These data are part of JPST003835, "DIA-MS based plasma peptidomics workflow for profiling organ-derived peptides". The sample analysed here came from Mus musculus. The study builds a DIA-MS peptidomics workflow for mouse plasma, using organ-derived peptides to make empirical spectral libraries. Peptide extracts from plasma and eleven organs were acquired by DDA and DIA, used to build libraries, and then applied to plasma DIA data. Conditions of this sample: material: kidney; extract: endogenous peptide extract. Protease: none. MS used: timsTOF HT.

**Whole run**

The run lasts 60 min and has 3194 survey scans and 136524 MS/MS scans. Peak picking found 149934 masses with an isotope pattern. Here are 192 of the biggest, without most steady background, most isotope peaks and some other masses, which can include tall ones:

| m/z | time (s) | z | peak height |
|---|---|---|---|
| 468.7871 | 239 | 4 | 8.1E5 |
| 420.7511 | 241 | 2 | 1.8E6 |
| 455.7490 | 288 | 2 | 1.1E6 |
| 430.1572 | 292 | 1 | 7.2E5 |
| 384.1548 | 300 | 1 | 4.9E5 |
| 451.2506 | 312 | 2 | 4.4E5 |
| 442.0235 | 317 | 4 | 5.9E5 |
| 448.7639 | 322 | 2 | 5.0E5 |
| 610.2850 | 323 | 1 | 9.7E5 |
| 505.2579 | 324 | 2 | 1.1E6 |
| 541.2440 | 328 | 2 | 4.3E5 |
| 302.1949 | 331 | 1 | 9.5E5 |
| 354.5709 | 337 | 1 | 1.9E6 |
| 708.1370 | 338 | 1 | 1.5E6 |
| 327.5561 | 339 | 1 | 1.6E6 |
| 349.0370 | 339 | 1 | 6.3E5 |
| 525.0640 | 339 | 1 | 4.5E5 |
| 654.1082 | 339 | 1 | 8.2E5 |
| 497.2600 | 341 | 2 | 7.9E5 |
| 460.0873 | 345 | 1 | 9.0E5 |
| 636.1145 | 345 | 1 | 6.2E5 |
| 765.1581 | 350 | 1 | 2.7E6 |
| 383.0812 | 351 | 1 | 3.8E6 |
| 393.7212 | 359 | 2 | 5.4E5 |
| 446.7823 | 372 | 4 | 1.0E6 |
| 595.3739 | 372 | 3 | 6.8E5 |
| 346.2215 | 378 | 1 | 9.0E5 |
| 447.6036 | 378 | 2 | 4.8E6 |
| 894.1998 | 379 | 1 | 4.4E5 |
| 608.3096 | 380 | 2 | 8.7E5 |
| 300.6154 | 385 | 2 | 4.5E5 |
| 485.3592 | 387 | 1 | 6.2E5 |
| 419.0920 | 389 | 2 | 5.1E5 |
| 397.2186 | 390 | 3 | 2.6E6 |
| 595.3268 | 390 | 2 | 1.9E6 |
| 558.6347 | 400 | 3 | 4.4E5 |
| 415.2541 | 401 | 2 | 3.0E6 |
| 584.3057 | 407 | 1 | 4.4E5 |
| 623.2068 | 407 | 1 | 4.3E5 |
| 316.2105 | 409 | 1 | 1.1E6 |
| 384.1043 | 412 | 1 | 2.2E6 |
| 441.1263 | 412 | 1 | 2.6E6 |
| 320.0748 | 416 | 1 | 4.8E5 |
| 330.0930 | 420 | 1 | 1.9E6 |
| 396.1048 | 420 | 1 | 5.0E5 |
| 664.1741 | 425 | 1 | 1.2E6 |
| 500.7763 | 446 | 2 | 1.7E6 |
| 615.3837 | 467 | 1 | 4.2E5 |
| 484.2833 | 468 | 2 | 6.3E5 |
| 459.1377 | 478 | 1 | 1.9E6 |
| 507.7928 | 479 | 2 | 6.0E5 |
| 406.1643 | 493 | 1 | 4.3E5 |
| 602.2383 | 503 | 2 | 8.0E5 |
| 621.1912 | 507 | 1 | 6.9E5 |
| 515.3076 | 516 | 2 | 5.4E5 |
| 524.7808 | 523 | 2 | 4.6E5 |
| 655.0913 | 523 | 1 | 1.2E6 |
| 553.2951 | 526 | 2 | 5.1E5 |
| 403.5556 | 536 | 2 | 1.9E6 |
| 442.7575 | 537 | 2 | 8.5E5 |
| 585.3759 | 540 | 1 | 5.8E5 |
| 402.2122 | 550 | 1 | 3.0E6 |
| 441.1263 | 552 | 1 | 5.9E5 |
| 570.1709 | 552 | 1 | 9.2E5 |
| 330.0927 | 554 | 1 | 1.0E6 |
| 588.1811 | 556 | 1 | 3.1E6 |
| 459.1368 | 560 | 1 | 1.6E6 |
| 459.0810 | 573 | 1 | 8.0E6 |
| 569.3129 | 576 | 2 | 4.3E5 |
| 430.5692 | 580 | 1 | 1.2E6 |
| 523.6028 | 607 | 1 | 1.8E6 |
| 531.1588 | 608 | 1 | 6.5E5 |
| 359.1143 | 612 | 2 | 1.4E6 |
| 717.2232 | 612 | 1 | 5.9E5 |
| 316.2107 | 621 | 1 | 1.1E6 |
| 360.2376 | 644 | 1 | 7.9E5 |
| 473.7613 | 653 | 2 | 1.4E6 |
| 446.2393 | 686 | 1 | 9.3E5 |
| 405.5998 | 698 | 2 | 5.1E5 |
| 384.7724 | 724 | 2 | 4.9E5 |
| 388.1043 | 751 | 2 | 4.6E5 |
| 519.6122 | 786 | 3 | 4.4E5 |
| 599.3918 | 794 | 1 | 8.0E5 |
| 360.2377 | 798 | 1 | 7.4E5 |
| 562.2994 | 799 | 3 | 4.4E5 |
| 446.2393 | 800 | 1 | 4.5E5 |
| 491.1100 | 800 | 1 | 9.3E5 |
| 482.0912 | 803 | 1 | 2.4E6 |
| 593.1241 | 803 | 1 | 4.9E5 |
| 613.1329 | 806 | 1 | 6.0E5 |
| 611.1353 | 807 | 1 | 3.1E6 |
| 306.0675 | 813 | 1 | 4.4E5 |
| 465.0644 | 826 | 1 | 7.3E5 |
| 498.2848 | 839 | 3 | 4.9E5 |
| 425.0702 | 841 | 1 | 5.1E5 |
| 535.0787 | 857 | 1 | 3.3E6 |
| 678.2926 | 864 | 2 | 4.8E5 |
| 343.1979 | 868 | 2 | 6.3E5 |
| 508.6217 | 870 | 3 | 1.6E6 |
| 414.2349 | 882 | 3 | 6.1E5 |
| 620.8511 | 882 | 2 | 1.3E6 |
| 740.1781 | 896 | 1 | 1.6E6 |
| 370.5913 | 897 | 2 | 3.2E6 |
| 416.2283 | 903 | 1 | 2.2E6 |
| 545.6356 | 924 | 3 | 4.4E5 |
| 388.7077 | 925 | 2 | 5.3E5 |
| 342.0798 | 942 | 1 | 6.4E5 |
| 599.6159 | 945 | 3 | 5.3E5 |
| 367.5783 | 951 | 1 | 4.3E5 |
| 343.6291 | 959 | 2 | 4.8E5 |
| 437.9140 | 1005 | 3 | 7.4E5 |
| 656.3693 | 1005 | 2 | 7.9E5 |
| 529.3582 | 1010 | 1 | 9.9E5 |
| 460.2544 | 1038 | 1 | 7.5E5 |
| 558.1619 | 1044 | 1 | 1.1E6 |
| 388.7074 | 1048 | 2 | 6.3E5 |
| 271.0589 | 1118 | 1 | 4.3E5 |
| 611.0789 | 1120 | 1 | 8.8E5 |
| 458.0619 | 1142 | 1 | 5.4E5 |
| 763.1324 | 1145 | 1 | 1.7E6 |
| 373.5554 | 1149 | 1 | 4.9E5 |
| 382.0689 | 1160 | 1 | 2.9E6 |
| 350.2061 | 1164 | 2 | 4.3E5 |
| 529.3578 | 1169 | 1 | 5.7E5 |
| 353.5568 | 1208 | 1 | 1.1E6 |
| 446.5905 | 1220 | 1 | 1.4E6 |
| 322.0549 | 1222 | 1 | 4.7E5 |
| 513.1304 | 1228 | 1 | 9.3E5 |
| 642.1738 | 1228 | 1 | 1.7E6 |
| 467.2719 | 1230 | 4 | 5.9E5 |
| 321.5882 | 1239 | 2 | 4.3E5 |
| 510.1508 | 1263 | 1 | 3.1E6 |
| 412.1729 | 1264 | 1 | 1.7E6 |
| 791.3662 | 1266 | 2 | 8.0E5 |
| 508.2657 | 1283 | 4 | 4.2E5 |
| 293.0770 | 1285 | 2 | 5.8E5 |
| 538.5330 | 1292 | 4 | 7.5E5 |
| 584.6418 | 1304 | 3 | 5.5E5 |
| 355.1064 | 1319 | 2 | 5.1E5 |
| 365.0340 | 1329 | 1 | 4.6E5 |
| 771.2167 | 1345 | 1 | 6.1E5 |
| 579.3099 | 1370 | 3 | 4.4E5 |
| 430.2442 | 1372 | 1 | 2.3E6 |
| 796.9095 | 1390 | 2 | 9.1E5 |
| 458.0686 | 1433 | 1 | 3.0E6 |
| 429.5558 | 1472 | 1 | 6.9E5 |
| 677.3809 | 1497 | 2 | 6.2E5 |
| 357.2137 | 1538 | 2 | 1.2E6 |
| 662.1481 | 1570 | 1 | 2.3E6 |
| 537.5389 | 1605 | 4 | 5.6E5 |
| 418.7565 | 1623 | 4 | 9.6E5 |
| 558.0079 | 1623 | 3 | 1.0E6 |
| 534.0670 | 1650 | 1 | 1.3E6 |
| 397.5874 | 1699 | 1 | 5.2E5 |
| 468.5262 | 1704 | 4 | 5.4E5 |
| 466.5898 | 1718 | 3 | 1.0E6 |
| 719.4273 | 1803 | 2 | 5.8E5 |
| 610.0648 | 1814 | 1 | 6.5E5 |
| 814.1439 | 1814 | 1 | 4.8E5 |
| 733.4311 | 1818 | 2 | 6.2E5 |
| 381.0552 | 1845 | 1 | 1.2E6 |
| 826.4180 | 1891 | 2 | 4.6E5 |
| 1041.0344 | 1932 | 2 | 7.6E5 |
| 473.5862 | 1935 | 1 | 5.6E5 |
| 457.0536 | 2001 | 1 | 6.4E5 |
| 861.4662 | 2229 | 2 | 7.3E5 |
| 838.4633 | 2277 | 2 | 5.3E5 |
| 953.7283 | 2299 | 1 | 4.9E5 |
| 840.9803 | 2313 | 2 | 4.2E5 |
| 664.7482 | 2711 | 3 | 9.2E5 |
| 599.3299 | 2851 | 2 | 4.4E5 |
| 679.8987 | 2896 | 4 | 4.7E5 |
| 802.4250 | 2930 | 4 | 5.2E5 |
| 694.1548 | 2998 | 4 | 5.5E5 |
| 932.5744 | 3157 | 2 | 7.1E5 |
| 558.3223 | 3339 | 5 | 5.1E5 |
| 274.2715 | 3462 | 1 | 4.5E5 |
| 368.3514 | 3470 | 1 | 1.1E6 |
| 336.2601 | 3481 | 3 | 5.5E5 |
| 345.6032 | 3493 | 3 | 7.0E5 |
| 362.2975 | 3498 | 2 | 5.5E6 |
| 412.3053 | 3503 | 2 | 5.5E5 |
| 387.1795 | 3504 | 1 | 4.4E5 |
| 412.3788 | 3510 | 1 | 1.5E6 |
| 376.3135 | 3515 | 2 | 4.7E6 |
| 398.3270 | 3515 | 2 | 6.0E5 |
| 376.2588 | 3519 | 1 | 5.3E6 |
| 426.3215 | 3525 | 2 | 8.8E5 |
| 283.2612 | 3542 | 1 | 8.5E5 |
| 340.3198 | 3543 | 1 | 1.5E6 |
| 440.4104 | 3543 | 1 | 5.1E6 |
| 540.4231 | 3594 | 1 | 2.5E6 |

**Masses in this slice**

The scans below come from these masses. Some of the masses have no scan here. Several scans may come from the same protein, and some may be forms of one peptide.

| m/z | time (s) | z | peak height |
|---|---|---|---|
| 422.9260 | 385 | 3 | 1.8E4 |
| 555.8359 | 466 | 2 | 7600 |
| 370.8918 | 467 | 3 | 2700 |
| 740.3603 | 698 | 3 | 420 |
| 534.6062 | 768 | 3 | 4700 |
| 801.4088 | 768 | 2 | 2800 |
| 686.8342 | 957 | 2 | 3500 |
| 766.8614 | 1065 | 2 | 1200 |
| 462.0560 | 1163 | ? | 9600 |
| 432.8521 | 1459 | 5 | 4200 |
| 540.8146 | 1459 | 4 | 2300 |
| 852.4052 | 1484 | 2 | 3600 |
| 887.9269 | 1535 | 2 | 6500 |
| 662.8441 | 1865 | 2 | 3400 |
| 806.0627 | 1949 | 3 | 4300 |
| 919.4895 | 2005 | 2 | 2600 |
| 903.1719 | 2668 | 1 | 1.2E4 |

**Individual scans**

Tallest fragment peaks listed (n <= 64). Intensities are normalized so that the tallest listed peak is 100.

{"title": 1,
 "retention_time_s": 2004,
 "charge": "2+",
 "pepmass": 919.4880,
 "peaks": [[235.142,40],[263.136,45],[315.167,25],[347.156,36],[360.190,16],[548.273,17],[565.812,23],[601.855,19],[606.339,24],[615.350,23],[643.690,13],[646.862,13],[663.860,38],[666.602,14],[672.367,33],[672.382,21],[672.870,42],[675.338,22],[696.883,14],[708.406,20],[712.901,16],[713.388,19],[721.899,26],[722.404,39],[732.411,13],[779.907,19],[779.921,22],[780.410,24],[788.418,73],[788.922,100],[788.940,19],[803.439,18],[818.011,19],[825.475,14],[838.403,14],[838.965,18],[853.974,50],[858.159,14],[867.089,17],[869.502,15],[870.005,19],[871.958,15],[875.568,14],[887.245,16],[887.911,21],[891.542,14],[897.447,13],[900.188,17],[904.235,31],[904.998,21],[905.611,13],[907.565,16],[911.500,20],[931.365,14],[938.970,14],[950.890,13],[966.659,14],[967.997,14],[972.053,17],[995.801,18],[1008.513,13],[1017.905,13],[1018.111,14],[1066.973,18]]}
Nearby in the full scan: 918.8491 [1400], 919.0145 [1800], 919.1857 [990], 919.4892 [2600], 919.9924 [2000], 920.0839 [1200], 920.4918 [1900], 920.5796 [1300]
Assignment: YVPVTTFKNLQTVNVD
Assignment confidence: 0.90
From: Large ribosomal subunit protein eL31 (Rpl31, P62900)
What each peak is:
a2: 235.142
b2: 263.136
y3: 347.156
b3: 360.190
y6: 675.338
b12^2: 696.883
y14-NH3^2: 779.907
y14-NH3^2 M+1: 780.410
y7: 788.418
b14^2: 803.439

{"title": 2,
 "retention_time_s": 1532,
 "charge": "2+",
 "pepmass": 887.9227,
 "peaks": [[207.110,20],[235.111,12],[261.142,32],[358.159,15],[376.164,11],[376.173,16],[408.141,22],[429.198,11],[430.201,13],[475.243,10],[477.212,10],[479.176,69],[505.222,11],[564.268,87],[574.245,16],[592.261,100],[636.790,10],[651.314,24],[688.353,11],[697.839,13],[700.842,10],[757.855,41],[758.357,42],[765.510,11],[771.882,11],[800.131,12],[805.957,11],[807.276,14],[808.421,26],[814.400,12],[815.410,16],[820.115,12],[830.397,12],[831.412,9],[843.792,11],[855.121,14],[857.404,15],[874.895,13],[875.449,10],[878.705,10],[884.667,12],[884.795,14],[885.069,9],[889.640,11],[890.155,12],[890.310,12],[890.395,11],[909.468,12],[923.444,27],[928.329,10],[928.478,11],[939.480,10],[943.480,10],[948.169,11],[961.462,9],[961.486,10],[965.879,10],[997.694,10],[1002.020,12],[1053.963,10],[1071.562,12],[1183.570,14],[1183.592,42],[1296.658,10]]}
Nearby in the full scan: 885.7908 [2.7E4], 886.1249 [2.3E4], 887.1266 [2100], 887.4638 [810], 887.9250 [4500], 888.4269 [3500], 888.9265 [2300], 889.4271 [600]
Assignment: AYEDLPEKPQEVDLE
Assignment confidence: 0.99
From: Acyl-coenzyme A amino acid N-acyltransferase 2 (Acnat2, Q8BGG9)
What each peak is:
a2: 207.110
b2: 235.111
y2: 261.142
y3-H2O: 358.159
y3: 376.173
internal-YED: 408.141
y4: 475.243
b4: 479.176
a5: 564.268
b5-H2O: 574.245
b5: 592.261
y12-NH3^2: 697.839
b13^2: 757.855
b13^2 M+1: 758.357
b14^2: 814.400
y8-H2O: 939.480
y10: 1183.592
y11: 1296.658

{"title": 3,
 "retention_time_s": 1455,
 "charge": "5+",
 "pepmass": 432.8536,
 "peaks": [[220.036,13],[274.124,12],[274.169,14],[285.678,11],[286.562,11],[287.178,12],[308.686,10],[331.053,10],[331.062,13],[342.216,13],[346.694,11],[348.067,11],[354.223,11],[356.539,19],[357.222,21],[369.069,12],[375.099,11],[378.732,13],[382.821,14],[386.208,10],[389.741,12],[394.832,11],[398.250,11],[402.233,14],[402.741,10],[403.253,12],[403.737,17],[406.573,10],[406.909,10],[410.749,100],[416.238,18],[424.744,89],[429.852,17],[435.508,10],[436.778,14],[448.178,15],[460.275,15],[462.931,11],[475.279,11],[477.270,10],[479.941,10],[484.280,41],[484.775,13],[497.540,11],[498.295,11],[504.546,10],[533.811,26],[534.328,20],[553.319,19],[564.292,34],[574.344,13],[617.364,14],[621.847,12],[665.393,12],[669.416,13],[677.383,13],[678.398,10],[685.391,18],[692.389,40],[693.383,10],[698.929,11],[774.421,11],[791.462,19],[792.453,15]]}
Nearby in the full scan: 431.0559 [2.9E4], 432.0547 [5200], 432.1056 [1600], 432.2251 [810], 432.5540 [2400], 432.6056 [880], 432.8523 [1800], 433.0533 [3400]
Assignment: [Acetyl]-ATRRALHFVFKVKNRFQ
Assignment confidence: 0.90
From: Glyoxalase domain-containing protein 4 (Glod4, Q9CPV4)
What each peak is:
y5^2: 346.694
b7-NH3^2: 416.238
b7^2: 424.744
y7^2: 460.275
y8^2: 533.811
y4: 564.292
b11^2: 685.391
y5: 692.389
y6-NH3: 774.421
y6: 791.462

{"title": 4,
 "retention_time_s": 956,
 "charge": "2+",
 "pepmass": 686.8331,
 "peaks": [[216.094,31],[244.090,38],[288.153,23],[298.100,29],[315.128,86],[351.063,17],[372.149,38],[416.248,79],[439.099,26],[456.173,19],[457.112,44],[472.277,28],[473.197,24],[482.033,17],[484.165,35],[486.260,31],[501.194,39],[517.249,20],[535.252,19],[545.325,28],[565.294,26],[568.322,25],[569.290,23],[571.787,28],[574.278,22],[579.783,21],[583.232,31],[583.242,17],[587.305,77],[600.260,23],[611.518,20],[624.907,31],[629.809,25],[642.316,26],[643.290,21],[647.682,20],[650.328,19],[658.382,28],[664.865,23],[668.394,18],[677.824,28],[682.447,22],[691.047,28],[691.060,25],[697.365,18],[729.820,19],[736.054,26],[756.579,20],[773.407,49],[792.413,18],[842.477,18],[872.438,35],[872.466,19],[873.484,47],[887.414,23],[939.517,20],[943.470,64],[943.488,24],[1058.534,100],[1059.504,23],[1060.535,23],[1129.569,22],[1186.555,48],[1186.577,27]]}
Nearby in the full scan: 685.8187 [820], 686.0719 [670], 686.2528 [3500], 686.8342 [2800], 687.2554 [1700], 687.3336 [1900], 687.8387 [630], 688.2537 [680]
Assignment: NEAGEVDLEKTPA
Assignment confidence: 0.99
From: Acyl-coenzyme A amino acid N-acyltransferase 2 (Acnat2, Q8BGG9) (or a close relative)
What each peak is:
a2: 216.094
b2: 244.090
y3: 288.153
b3-NH3: 298.100
b3: 315.128
b4: 372.149
y4: 416.248
internal-LEKT: 472.277
a5: 473.197
b5-NH3: 484.165
b5: 501.194
y11^2: 565.294
b6-NH3: 583.232
b6: 600.260
y12^2: 629.809
b12^2: 642.316
y6: 658.382
p-H2O^2: 677.824
y7: 773.407
y8: 872.466
y10: 1058.534
y11: 1129.569
b11: 1186.555

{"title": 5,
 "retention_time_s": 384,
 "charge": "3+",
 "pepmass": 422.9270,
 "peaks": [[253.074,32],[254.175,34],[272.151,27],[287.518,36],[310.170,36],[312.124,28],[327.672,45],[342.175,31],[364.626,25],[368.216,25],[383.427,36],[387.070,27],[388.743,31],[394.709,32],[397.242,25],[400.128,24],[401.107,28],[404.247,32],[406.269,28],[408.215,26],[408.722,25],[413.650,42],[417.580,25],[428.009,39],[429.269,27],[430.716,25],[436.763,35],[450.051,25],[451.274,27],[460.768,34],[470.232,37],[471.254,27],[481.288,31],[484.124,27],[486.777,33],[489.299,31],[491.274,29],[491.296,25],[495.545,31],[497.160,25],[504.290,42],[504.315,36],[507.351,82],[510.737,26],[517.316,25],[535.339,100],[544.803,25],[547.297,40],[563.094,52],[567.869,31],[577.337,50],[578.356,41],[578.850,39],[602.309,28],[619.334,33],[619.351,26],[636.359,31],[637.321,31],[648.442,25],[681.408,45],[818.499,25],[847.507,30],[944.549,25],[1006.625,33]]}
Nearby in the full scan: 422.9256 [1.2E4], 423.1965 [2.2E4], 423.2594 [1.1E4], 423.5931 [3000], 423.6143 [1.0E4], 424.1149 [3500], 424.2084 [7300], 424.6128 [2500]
Assignment: RKHLLQSGSKL
Assignment confidence: 0.99
From: Acyl-coenzyme A amino acid N-acyltransferase 2 (Acnat2, Q8BGG9) (or a close relative)
What each peak is:
y6^2: 310.170
b6^2: 388.743
y4: 404.247
b8^2: 460.768
y5: 491.274
b9^2: 504.290
b4: 535.339
y6-NH3: 602.309
y6: 619.334

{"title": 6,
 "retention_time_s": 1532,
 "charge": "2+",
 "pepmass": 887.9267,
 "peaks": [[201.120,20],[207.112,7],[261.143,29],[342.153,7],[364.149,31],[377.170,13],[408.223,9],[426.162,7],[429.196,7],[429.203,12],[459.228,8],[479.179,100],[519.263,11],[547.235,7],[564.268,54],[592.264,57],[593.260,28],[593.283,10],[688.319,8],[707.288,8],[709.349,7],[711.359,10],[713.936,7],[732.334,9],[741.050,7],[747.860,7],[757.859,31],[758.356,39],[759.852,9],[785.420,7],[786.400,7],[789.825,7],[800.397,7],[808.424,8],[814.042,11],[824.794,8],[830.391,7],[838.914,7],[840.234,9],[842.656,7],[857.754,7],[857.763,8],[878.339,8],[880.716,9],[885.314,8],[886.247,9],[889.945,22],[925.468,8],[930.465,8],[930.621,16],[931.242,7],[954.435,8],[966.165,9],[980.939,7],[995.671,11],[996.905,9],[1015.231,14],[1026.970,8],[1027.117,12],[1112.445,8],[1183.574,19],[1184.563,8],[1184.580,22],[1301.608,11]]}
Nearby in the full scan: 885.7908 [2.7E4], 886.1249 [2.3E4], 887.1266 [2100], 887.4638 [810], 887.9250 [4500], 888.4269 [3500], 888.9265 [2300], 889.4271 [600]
The same precursor as scan 2 and at about the same time. Recurring here: scan 2's b4, b5, b13^2, y2 and y10.
Assignment: AYEDLPEKPQEVDLE
Assignment confidence: 0.90
From: Acyl-coenzyme A amino acid N-acyltransferase 2 (Acnat2, Q8BGG9)
What each peak is:
a2: 207.112
y2: 261.143
b3: 364.149
b4: 479.179
a5: 564.268
b5: 592.264
internal-PEKPQE: 709.349
y6: 732.334
b13^2: 757.859
b13^2 M+1: 758.356
y10: 1183.574
y10 M+1: 1184.580

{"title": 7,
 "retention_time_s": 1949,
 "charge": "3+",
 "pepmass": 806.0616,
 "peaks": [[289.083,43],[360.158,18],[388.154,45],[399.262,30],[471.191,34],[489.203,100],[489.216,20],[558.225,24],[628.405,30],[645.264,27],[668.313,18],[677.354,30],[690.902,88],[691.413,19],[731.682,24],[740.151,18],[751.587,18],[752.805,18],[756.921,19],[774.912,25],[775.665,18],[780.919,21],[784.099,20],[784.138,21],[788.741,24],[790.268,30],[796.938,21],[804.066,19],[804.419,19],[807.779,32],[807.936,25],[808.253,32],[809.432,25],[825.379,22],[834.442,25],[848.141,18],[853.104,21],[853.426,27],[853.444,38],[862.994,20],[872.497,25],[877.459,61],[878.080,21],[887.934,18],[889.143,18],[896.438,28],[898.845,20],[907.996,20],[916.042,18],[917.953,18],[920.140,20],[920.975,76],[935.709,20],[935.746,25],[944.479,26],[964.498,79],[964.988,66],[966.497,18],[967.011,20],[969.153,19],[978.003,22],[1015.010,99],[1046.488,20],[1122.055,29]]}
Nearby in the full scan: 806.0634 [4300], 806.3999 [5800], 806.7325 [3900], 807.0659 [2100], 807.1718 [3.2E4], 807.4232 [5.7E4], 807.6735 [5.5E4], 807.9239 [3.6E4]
Assignment: [Acetyl]-MDVTSSSGGGDPRQIEETKPLLG
Assignment confidence: 0.90
From: C-Maf-inducing protein (Cmip, Q9D486)
What each peak is:
b2: 289.083
a3: 360.158
b3: 388.154
y4: 399.262
b4-H2O: 471.191
b4: 489.203
b5-H2O: 558.225
y6: 628.405
b13^2: 645.264
y12^2: 690.902
y17^2: 877.459
y18^2: 920.975
y19^2: 964.498
y20^2: 1015.010
y22^2: 1122.055

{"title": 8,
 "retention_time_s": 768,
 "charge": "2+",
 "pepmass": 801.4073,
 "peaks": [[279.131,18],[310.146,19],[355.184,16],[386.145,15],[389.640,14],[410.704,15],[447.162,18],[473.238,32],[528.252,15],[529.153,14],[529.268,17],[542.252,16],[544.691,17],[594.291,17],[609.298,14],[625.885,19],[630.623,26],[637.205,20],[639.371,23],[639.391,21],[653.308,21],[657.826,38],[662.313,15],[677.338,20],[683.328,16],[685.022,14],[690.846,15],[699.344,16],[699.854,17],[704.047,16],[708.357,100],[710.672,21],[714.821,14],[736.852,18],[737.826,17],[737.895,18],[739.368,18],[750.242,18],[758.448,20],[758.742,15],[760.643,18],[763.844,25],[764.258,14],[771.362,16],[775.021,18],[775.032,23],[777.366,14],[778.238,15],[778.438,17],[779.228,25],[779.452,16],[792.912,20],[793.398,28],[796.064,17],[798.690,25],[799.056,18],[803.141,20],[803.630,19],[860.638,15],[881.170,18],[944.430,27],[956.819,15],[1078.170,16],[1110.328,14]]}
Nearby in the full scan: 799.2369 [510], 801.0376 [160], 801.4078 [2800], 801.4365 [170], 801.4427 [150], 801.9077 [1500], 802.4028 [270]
Assignment: KTNEAGEVDLEKTPA
Assignment confidence: 0.90
From: Acyl-coenzyme A amino acid N-acyltransferase 2 (Acnat2, Q8BGG9) (or a close relative)
What each peak is:
b4: 473.238
b10^2: 529.268
b12^2: 657.826
b13-H2O^2: 699.344
b13-NH3^2: 699.854
b13^2: 708.357
b9: 944.430

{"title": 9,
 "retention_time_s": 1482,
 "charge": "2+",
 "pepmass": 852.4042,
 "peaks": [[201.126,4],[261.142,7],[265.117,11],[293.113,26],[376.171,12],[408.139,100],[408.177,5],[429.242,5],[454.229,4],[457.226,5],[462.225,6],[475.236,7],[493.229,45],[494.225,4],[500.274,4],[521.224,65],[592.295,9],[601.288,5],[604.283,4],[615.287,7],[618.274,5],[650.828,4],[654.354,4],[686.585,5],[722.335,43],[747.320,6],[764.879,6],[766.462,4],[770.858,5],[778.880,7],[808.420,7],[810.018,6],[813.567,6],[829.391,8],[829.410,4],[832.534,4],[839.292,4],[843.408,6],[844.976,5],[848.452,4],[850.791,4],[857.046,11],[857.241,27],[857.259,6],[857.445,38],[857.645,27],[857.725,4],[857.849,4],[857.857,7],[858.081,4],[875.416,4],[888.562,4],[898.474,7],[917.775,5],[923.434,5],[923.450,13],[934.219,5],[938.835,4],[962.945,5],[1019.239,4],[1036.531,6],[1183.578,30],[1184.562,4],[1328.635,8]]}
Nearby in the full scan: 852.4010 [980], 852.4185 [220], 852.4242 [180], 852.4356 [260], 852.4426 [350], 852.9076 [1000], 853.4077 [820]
Relative to scan 2, this peptide measures about 71.04 Da lighter. The peaks in common include that scan's y2, y3, y4 and y10. Moved by the same mass, divided by the ion's charge: that scan's b4 to 408.139 (b3 here), b5 to 521.224 (b4 here), b13^2 to 722.335 (b12^2 here), b14^2 to 778.880 (b13^2 here).
Assignment: YEDLPEKPQEVDLE
Assignment confidence: 0.99
From: Acyl-coenzyme A amino acid N-acyltransferase 2 (Acnat2, Q8BGG9)
What each peak is:
y2: 261.142
a2: 265.117
b2: 293.113
y3: 376.171
b3: 408.139
internal-PQEV: 454.229
y4-H2O: 457.226
y4: 475.236
a4: 493.229
b4: 521.224
y10^2: 592.295
y5: 604.283
b10^2: 615.287
b5: 618.274
b12^2: 722.335
b6: 747.320
b13^2: 778.880
y7: 829.391
p-H2O^2: 843.408
b7: 875.416
y10: 1183.578
b11: 1328.635

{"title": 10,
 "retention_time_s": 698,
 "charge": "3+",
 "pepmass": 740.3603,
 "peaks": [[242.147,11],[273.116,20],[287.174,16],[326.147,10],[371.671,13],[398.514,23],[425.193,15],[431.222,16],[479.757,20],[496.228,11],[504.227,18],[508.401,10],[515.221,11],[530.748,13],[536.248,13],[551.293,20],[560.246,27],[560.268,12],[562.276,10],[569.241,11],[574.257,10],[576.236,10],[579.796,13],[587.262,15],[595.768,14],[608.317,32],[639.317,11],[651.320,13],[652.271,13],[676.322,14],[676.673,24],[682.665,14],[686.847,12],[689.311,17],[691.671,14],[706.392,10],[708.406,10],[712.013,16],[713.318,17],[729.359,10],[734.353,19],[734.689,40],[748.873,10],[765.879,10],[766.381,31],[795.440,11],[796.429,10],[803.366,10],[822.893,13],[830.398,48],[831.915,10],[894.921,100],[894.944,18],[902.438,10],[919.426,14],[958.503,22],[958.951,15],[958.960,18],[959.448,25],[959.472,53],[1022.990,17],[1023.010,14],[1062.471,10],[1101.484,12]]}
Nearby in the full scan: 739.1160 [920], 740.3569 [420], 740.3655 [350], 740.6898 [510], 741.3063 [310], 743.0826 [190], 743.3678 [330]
Assignment: SSQKEESAASGGAAYSKRYLE
Assignment confidence: 0.99
From: Thyroid hormone receptor-associated protein 3 (Thrap3, Q569Z6)
What each peak is:
b4: 431.222
y7^2: 479.757
b12^2: 560.246
b5: 560.268
b13-NH3^2: 587.262
b13^2: 595.768
y12^2: 651.320
y13^2: 686.847
b6: 689.311
y5: 708.406
p-H2O^3: 734.353
p-NH3^3: 734.689
y15^2: 765.879
y6: 795.440
y16^2: 830.398
y17^2: 894.921
y7: 958.503
y18^2: 958.960
y19^2: 1022.990
b11: 1062.471
b12-H2O: 1101.484

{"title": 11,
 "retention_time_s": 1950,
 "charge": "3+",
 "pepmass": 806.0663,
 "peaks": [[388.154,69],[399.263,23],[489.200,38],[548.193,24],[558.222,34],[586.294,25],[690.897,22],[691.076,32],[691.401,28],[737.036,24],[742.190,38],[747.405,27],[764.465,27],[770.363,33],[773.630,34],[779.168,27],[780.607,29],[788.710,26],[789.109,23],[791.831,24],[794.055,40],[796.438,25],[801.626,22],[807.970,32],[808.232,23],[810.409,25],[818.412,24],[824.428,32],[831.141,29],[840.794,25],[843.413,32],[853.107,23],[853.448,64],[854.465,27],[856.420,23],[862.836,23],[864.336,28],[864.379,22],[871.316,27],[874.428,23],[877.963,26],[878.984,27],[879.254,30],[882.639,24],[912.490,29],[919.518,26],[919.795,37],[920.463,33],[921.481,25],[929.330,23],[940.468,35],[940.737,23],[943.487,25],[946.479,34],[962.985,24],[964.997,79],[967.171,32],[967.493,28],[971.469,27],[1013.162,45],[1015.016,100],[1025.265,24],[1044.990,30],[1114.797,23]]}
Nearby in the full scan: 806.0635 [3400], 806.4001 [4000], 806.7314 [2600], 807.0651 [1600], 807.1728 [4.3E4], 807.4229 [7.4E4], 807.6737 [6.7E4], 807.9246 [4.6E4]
Same precursor as scan 7 and at about the same time. The peaks in common include that scan's b3, b4, y4, y12^2 and y20^2.
Assignment: [Acetyl]-MDVTSSSGGGDPRQIEETKPLLG
Assignment confidence: 0.60
From: C-Maf-inducing protein (Cmip, Q9D486), if the peptide is right
What each peak is:
b3: 388.154
y4: 399.263
b4: 489.200
b5-H2O: 558.222
y12^2: 690.897
y12^2 M+1: 691.401
y15-H2O^2: 796.438
b9: 864.336
y20^2: 1015.016

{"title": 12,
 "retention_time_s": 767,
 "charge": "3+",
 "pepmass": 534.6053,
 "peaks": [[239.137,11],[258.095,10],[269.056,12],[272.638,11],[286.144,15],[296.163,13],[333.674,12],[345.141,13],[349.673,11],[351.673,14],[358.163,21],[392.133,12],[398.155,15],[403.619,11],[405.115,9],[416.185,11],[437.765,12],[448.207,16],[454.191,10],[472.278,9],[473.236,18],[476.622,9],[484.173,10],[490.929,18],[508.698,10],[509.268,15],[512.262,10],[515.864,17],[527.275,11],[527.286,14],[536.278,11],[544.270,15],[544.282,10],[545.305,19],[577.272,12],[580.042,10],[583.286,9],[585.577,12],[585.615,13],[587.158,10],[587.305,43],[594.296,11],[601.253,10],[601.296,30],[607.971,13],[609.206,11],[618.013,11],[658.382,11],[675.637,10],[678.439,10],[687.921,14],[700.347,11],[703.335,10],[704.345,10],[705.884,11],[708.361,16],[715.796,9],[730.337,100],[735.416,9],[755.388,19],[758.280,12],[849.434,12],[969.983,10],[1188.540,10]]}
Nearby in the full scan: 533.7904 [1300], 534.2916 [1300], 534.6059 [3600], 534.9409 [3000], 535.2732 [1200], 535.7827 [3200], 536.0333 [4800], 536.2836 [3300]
Relative to scan 4, the neutral mass is about 229.14 Da heavier. Shared peaks include scan 4's y6. Moved by the same mass: that scan's b2 to 473.236 (b4 here), b3 to 544.270 (b5 here), b4 to 601.296 (b6 here), b5 to 730.337 (b7 here).
Assignment: KTNEAGEVDLEKTPA
Assignment confidence: 0.90
From: Acyl-coenzyme A amino acid N-acyltransferase 2 (Acnat2, Q8BGG9) (or a close relative)
What each peak is:
b5^2: 272.638
internal-TNE: 345.141
internal-DLE: 358.163
internal-LEKT: 472.278
b4: 473.236
y5-H2O: 527.286
b5: 544.270
b6-H2O: 583.286
b6: 601.296
y6: 658.382
b13^2: 708.361
b7: 730.337
y7-H2O: 755.388

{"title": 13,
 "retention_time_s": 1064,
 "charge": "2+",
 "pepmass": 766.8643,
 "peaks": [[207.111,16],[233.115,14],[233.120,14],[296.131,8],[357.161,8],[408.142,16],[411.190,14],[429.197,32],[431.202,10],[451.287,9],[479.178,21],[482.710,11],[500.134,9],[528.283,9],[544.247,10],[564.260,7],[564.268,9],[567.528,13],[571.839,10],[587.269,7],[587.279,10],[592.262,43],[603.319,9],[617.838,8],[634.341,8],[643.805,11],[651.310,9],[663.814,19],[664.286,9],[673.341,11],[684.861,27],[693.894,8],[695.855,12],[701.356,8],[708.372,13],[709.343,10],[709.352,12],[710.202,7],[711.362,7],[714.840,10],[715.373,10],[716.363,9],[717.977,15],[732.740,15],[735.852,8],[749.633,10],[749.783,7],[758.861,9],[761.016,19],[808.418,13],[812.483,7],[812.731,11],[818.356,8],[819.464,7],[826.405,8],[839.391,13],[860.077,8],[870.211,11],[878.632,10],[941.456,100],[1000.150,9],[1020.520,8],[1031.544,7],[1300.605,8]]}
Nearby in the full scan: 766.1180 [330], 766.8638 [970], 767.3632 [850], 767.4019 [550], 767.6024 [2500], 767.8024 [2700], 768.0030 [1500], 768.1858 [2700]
Against scan 2, the neutral mass is about 242.12 Da lighter. Shared peaks include scan 2's b4 and b5. Shifted by that mass: scan 2's y10 to 941.456 (y8 here).
Assignment: AYEDLPEKPQEVD
Assignment confidence: 0.90
From: Acyl-coenzyme A amino acid N-acyltransferase 2 (Acnat2, Q8BGG9)
What each peak is:
a2: 207.111
y2: 233.115
internal-YED: 408.142
b4: 479.178
a5: 564.268
y5: 587.269
b5: 592.262
internal-PEKPQE: 709.352
y6: 715.373
b7: 818.356
y7-H2O: 826.405
y8: 941.456
b11: 1300.605

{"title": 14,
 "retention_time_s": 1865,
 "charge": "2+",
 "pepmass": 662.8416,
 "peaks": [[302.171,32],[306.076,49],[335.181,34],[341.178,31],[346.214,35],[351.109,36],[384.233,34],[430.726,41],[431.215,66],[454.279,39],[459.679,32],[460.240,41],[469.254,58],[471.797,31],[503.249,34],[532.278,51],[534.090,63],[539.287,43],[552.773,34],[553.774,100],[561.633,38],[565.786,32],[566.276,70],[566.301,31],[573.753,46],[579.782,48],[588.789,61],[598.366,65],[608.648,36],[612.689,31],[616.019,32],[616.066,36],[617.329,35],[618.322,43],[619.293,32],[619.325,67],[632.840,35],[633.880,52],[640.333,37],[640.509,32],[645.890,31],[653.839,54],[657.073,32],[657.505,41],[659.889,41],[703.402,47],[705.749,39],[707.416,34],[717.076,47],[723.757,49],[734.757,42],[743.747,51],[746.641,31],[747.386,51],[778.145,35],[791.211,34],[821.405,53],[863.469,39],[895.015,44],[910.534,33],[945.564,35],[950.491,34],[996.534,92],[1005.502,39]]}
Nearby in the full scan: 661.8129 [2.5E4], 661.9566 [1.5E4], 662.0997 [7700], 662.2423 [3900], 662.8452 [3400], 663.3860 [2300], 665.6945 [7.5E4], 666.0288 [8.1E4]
Assignment: SPGSPLHSLETSL
Assignment confidence: 0.85
Other possibilities: SPGSPIHSLETSL [0.05]
These differ only by I and L, which have the same mass.
From: Plasma membrane calcium-transporting ATPase 1 (Atp2b1, G5E829) (or a close relative)
What each peak is for the leading candidate:
y3-H2O: 302.171
y4-H2O: 431.215
b10^2: 503.249
b6: 539.287
b11^2: 553.774
y12^2: 619.325
p-H2O^2: 653.839
y9: 996.534
b10: 1005.502

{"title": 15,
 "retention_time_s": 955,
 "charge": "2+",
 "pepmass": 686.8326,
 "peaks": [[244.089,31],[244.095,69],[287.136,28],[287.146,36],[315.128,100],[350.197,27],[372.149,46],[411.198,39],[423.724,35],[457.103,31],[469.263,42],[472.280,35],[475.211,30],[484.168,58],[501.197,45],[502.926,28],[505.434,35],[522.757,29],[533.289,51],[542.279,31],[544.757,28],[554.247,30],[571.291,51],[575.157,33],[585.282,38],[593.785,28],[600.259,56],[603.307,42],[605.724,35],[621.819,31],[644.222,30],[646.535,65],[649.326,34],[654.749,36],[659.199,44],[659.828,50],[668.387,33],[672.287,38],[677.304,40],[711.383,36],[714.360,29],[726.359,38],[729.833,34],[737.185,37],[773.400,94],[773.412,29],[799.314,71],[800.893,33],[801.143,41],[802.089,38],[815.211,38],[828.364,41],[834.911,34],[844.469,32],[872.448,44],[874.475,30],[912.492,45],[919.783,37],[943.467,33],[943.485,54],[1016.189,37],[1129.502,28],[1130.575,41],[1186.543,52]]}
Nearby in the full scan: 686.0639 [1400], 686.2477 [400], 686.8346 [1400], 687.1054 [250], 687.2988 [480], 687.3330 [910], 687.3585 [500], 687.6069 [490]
Same precursor as scan 4 and at about the same time. Shared peaks include that scan's b2, b3, b4, b5, b6, b11 and y7.
Assignment: NEAGEVDLEKTPA
Assignment confidence: 0.99
From: Acyl-coenzyme A amino acid N-acyltransferase 2 (Acnat2, Q8BGG9) (or a close relative)
What each peak is:
b2: 244.095
a3: 287.136
b3: 315.128
b4: 372.149
b5-NH3: 484.168
b5: 501.197
b11^2: 593.785
b6: 600.259
y7: 773.400
b8: 828.364
b11: 1186.543

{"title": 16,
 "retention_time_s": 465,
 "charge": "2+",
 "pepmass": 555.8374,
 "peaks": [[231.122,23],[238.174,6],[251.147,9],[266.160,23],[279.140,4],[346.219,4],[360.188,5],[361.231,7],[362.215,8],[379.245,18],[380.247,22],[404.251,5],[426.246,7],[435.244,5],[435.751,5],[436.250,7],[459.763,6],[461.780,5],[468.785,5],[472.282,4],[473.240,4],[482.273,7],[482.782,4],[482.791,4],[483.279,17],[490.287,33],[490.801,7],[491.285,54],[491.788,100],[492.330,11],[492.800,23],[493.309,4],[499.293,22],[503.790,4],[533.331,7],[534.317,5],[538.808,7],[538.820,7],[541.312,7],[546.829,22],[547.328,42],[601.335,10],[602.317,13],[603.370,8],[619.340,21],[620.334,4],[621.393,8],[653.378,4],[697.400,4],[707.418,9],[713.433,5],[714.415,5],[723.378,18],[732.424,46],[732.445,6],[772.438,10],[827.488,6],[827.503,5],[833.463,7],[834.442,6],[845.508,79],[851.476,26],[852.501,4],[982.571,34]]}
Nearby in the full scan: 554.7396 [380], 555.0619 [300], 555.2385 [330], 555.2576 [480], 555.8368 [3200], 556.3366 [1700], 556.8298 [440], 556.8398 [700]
Relative to scan 5, this peptide measures about 156.10 Da lighter. Shared peaks include scan 5's y4, y5 and y6. Shifted by that mass, divided by the ion's charge: scan 5's b4 to 379.245 (b3 here), b9^2 to 426.246 (b8^2 here).
Assignment: KHLLQSGSKL
Assignment confidence: 0.99
From: Acyl-coenzyme A amino acid N-acyltransferase 2 (Acnat2, Q8BGG9) (or a close relative)
What each peak is:
b2: 266.160
internal-SGSK: 360.188
b3-H2O: 361.231
b3-NH3: 362.215
b3: 379.245
y4: 404.251
b8^2: 426.246
y9-H2O^2: 482.782
y9-NH3^2: 483.279
b9^2: 490.287
y5: 491.285
y9^2: 491.788
b4: 492.330
p-H2O^2: 546.829
p-NH3^2: 547.328
y6-H2O: 601.335
y6-NH3: 602.317
y6: 619.340
b6: 707.418
y7-H2O: 714.415
y7: 732.424
y8-H2O: 827.503
b8-H2O: 833.463
b8-NH3: 834.442
y8: 845.508
b8: 851.476
y9: 982.571

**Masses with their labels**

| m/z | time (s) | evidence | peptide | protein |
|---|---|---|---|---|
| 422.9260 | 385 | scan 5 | RKHLLQSGSKL | Acnat2 (or a close relative) |
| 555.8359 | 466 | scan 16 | KHLLQSGSKL | Acnat2 (or a close relative) |
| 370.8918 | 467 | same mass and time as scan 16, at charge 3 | KHLLQSGSKL | Acnat2 (or a close relative) |
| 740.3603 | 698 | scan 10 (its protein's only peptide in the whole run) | SSQKEESAASGGAAYSKRYLE | Thrap3 (rests on one peptide) |
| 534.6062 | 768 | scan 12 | KTNEAGEVDLEKTPA | Acnat2 (or a close relative) |
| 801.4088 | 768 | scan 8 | KTNEAGEVDLEKTPA | Acnat2 (or a close relative) |
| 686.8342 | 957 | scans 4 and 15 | NEAGEVDLEKTPA | Acnat2 (or a close relative) |
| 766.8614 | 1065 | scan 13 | AYEDLPEKPQEVD | Acnat2 |
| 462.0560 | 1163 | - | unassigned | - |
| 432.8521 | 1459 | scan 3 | [Acetyl]-ATRRALHFVFKVKNRFQ | Glod4 |
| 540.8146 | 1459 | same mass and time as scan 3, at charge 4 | [Acetyl]-ATRRALHFVFKVKNRFQ | Glod4 |
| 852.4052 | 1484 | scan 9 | YEDLPEKPQEVDLE | Acnat2 |
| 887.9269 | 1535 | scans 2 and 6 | AYEDLPEKPQEVDLE | Acnat2 |
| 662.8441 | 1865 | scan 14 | SPGSPLHSLETSL | Atp2b1 (or a close relative) |
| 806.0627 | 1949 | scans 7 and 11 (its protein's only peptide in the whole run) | [Acetyl]-MDVTSSSGGGDPRQIEETKPLLG | Cmip (rests on one peptide) |
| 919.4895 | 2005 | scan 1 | YVPVTTFKNLQTVNVD | Rpl31 |
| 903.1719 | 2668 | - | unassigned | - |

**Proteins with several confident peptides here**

- Scans 2, 4, 5, 6, 8, 9, 12, 13, 15 and 16: 7 peptides of Acyl-coenzyme A amino acid N-acyltransferase 2 (Acnat2, Q8BGG9). These scans cover residues 52-66, 195-209 and 410-420 of its 420 residues. 4 of the peptides could also come from a close relative.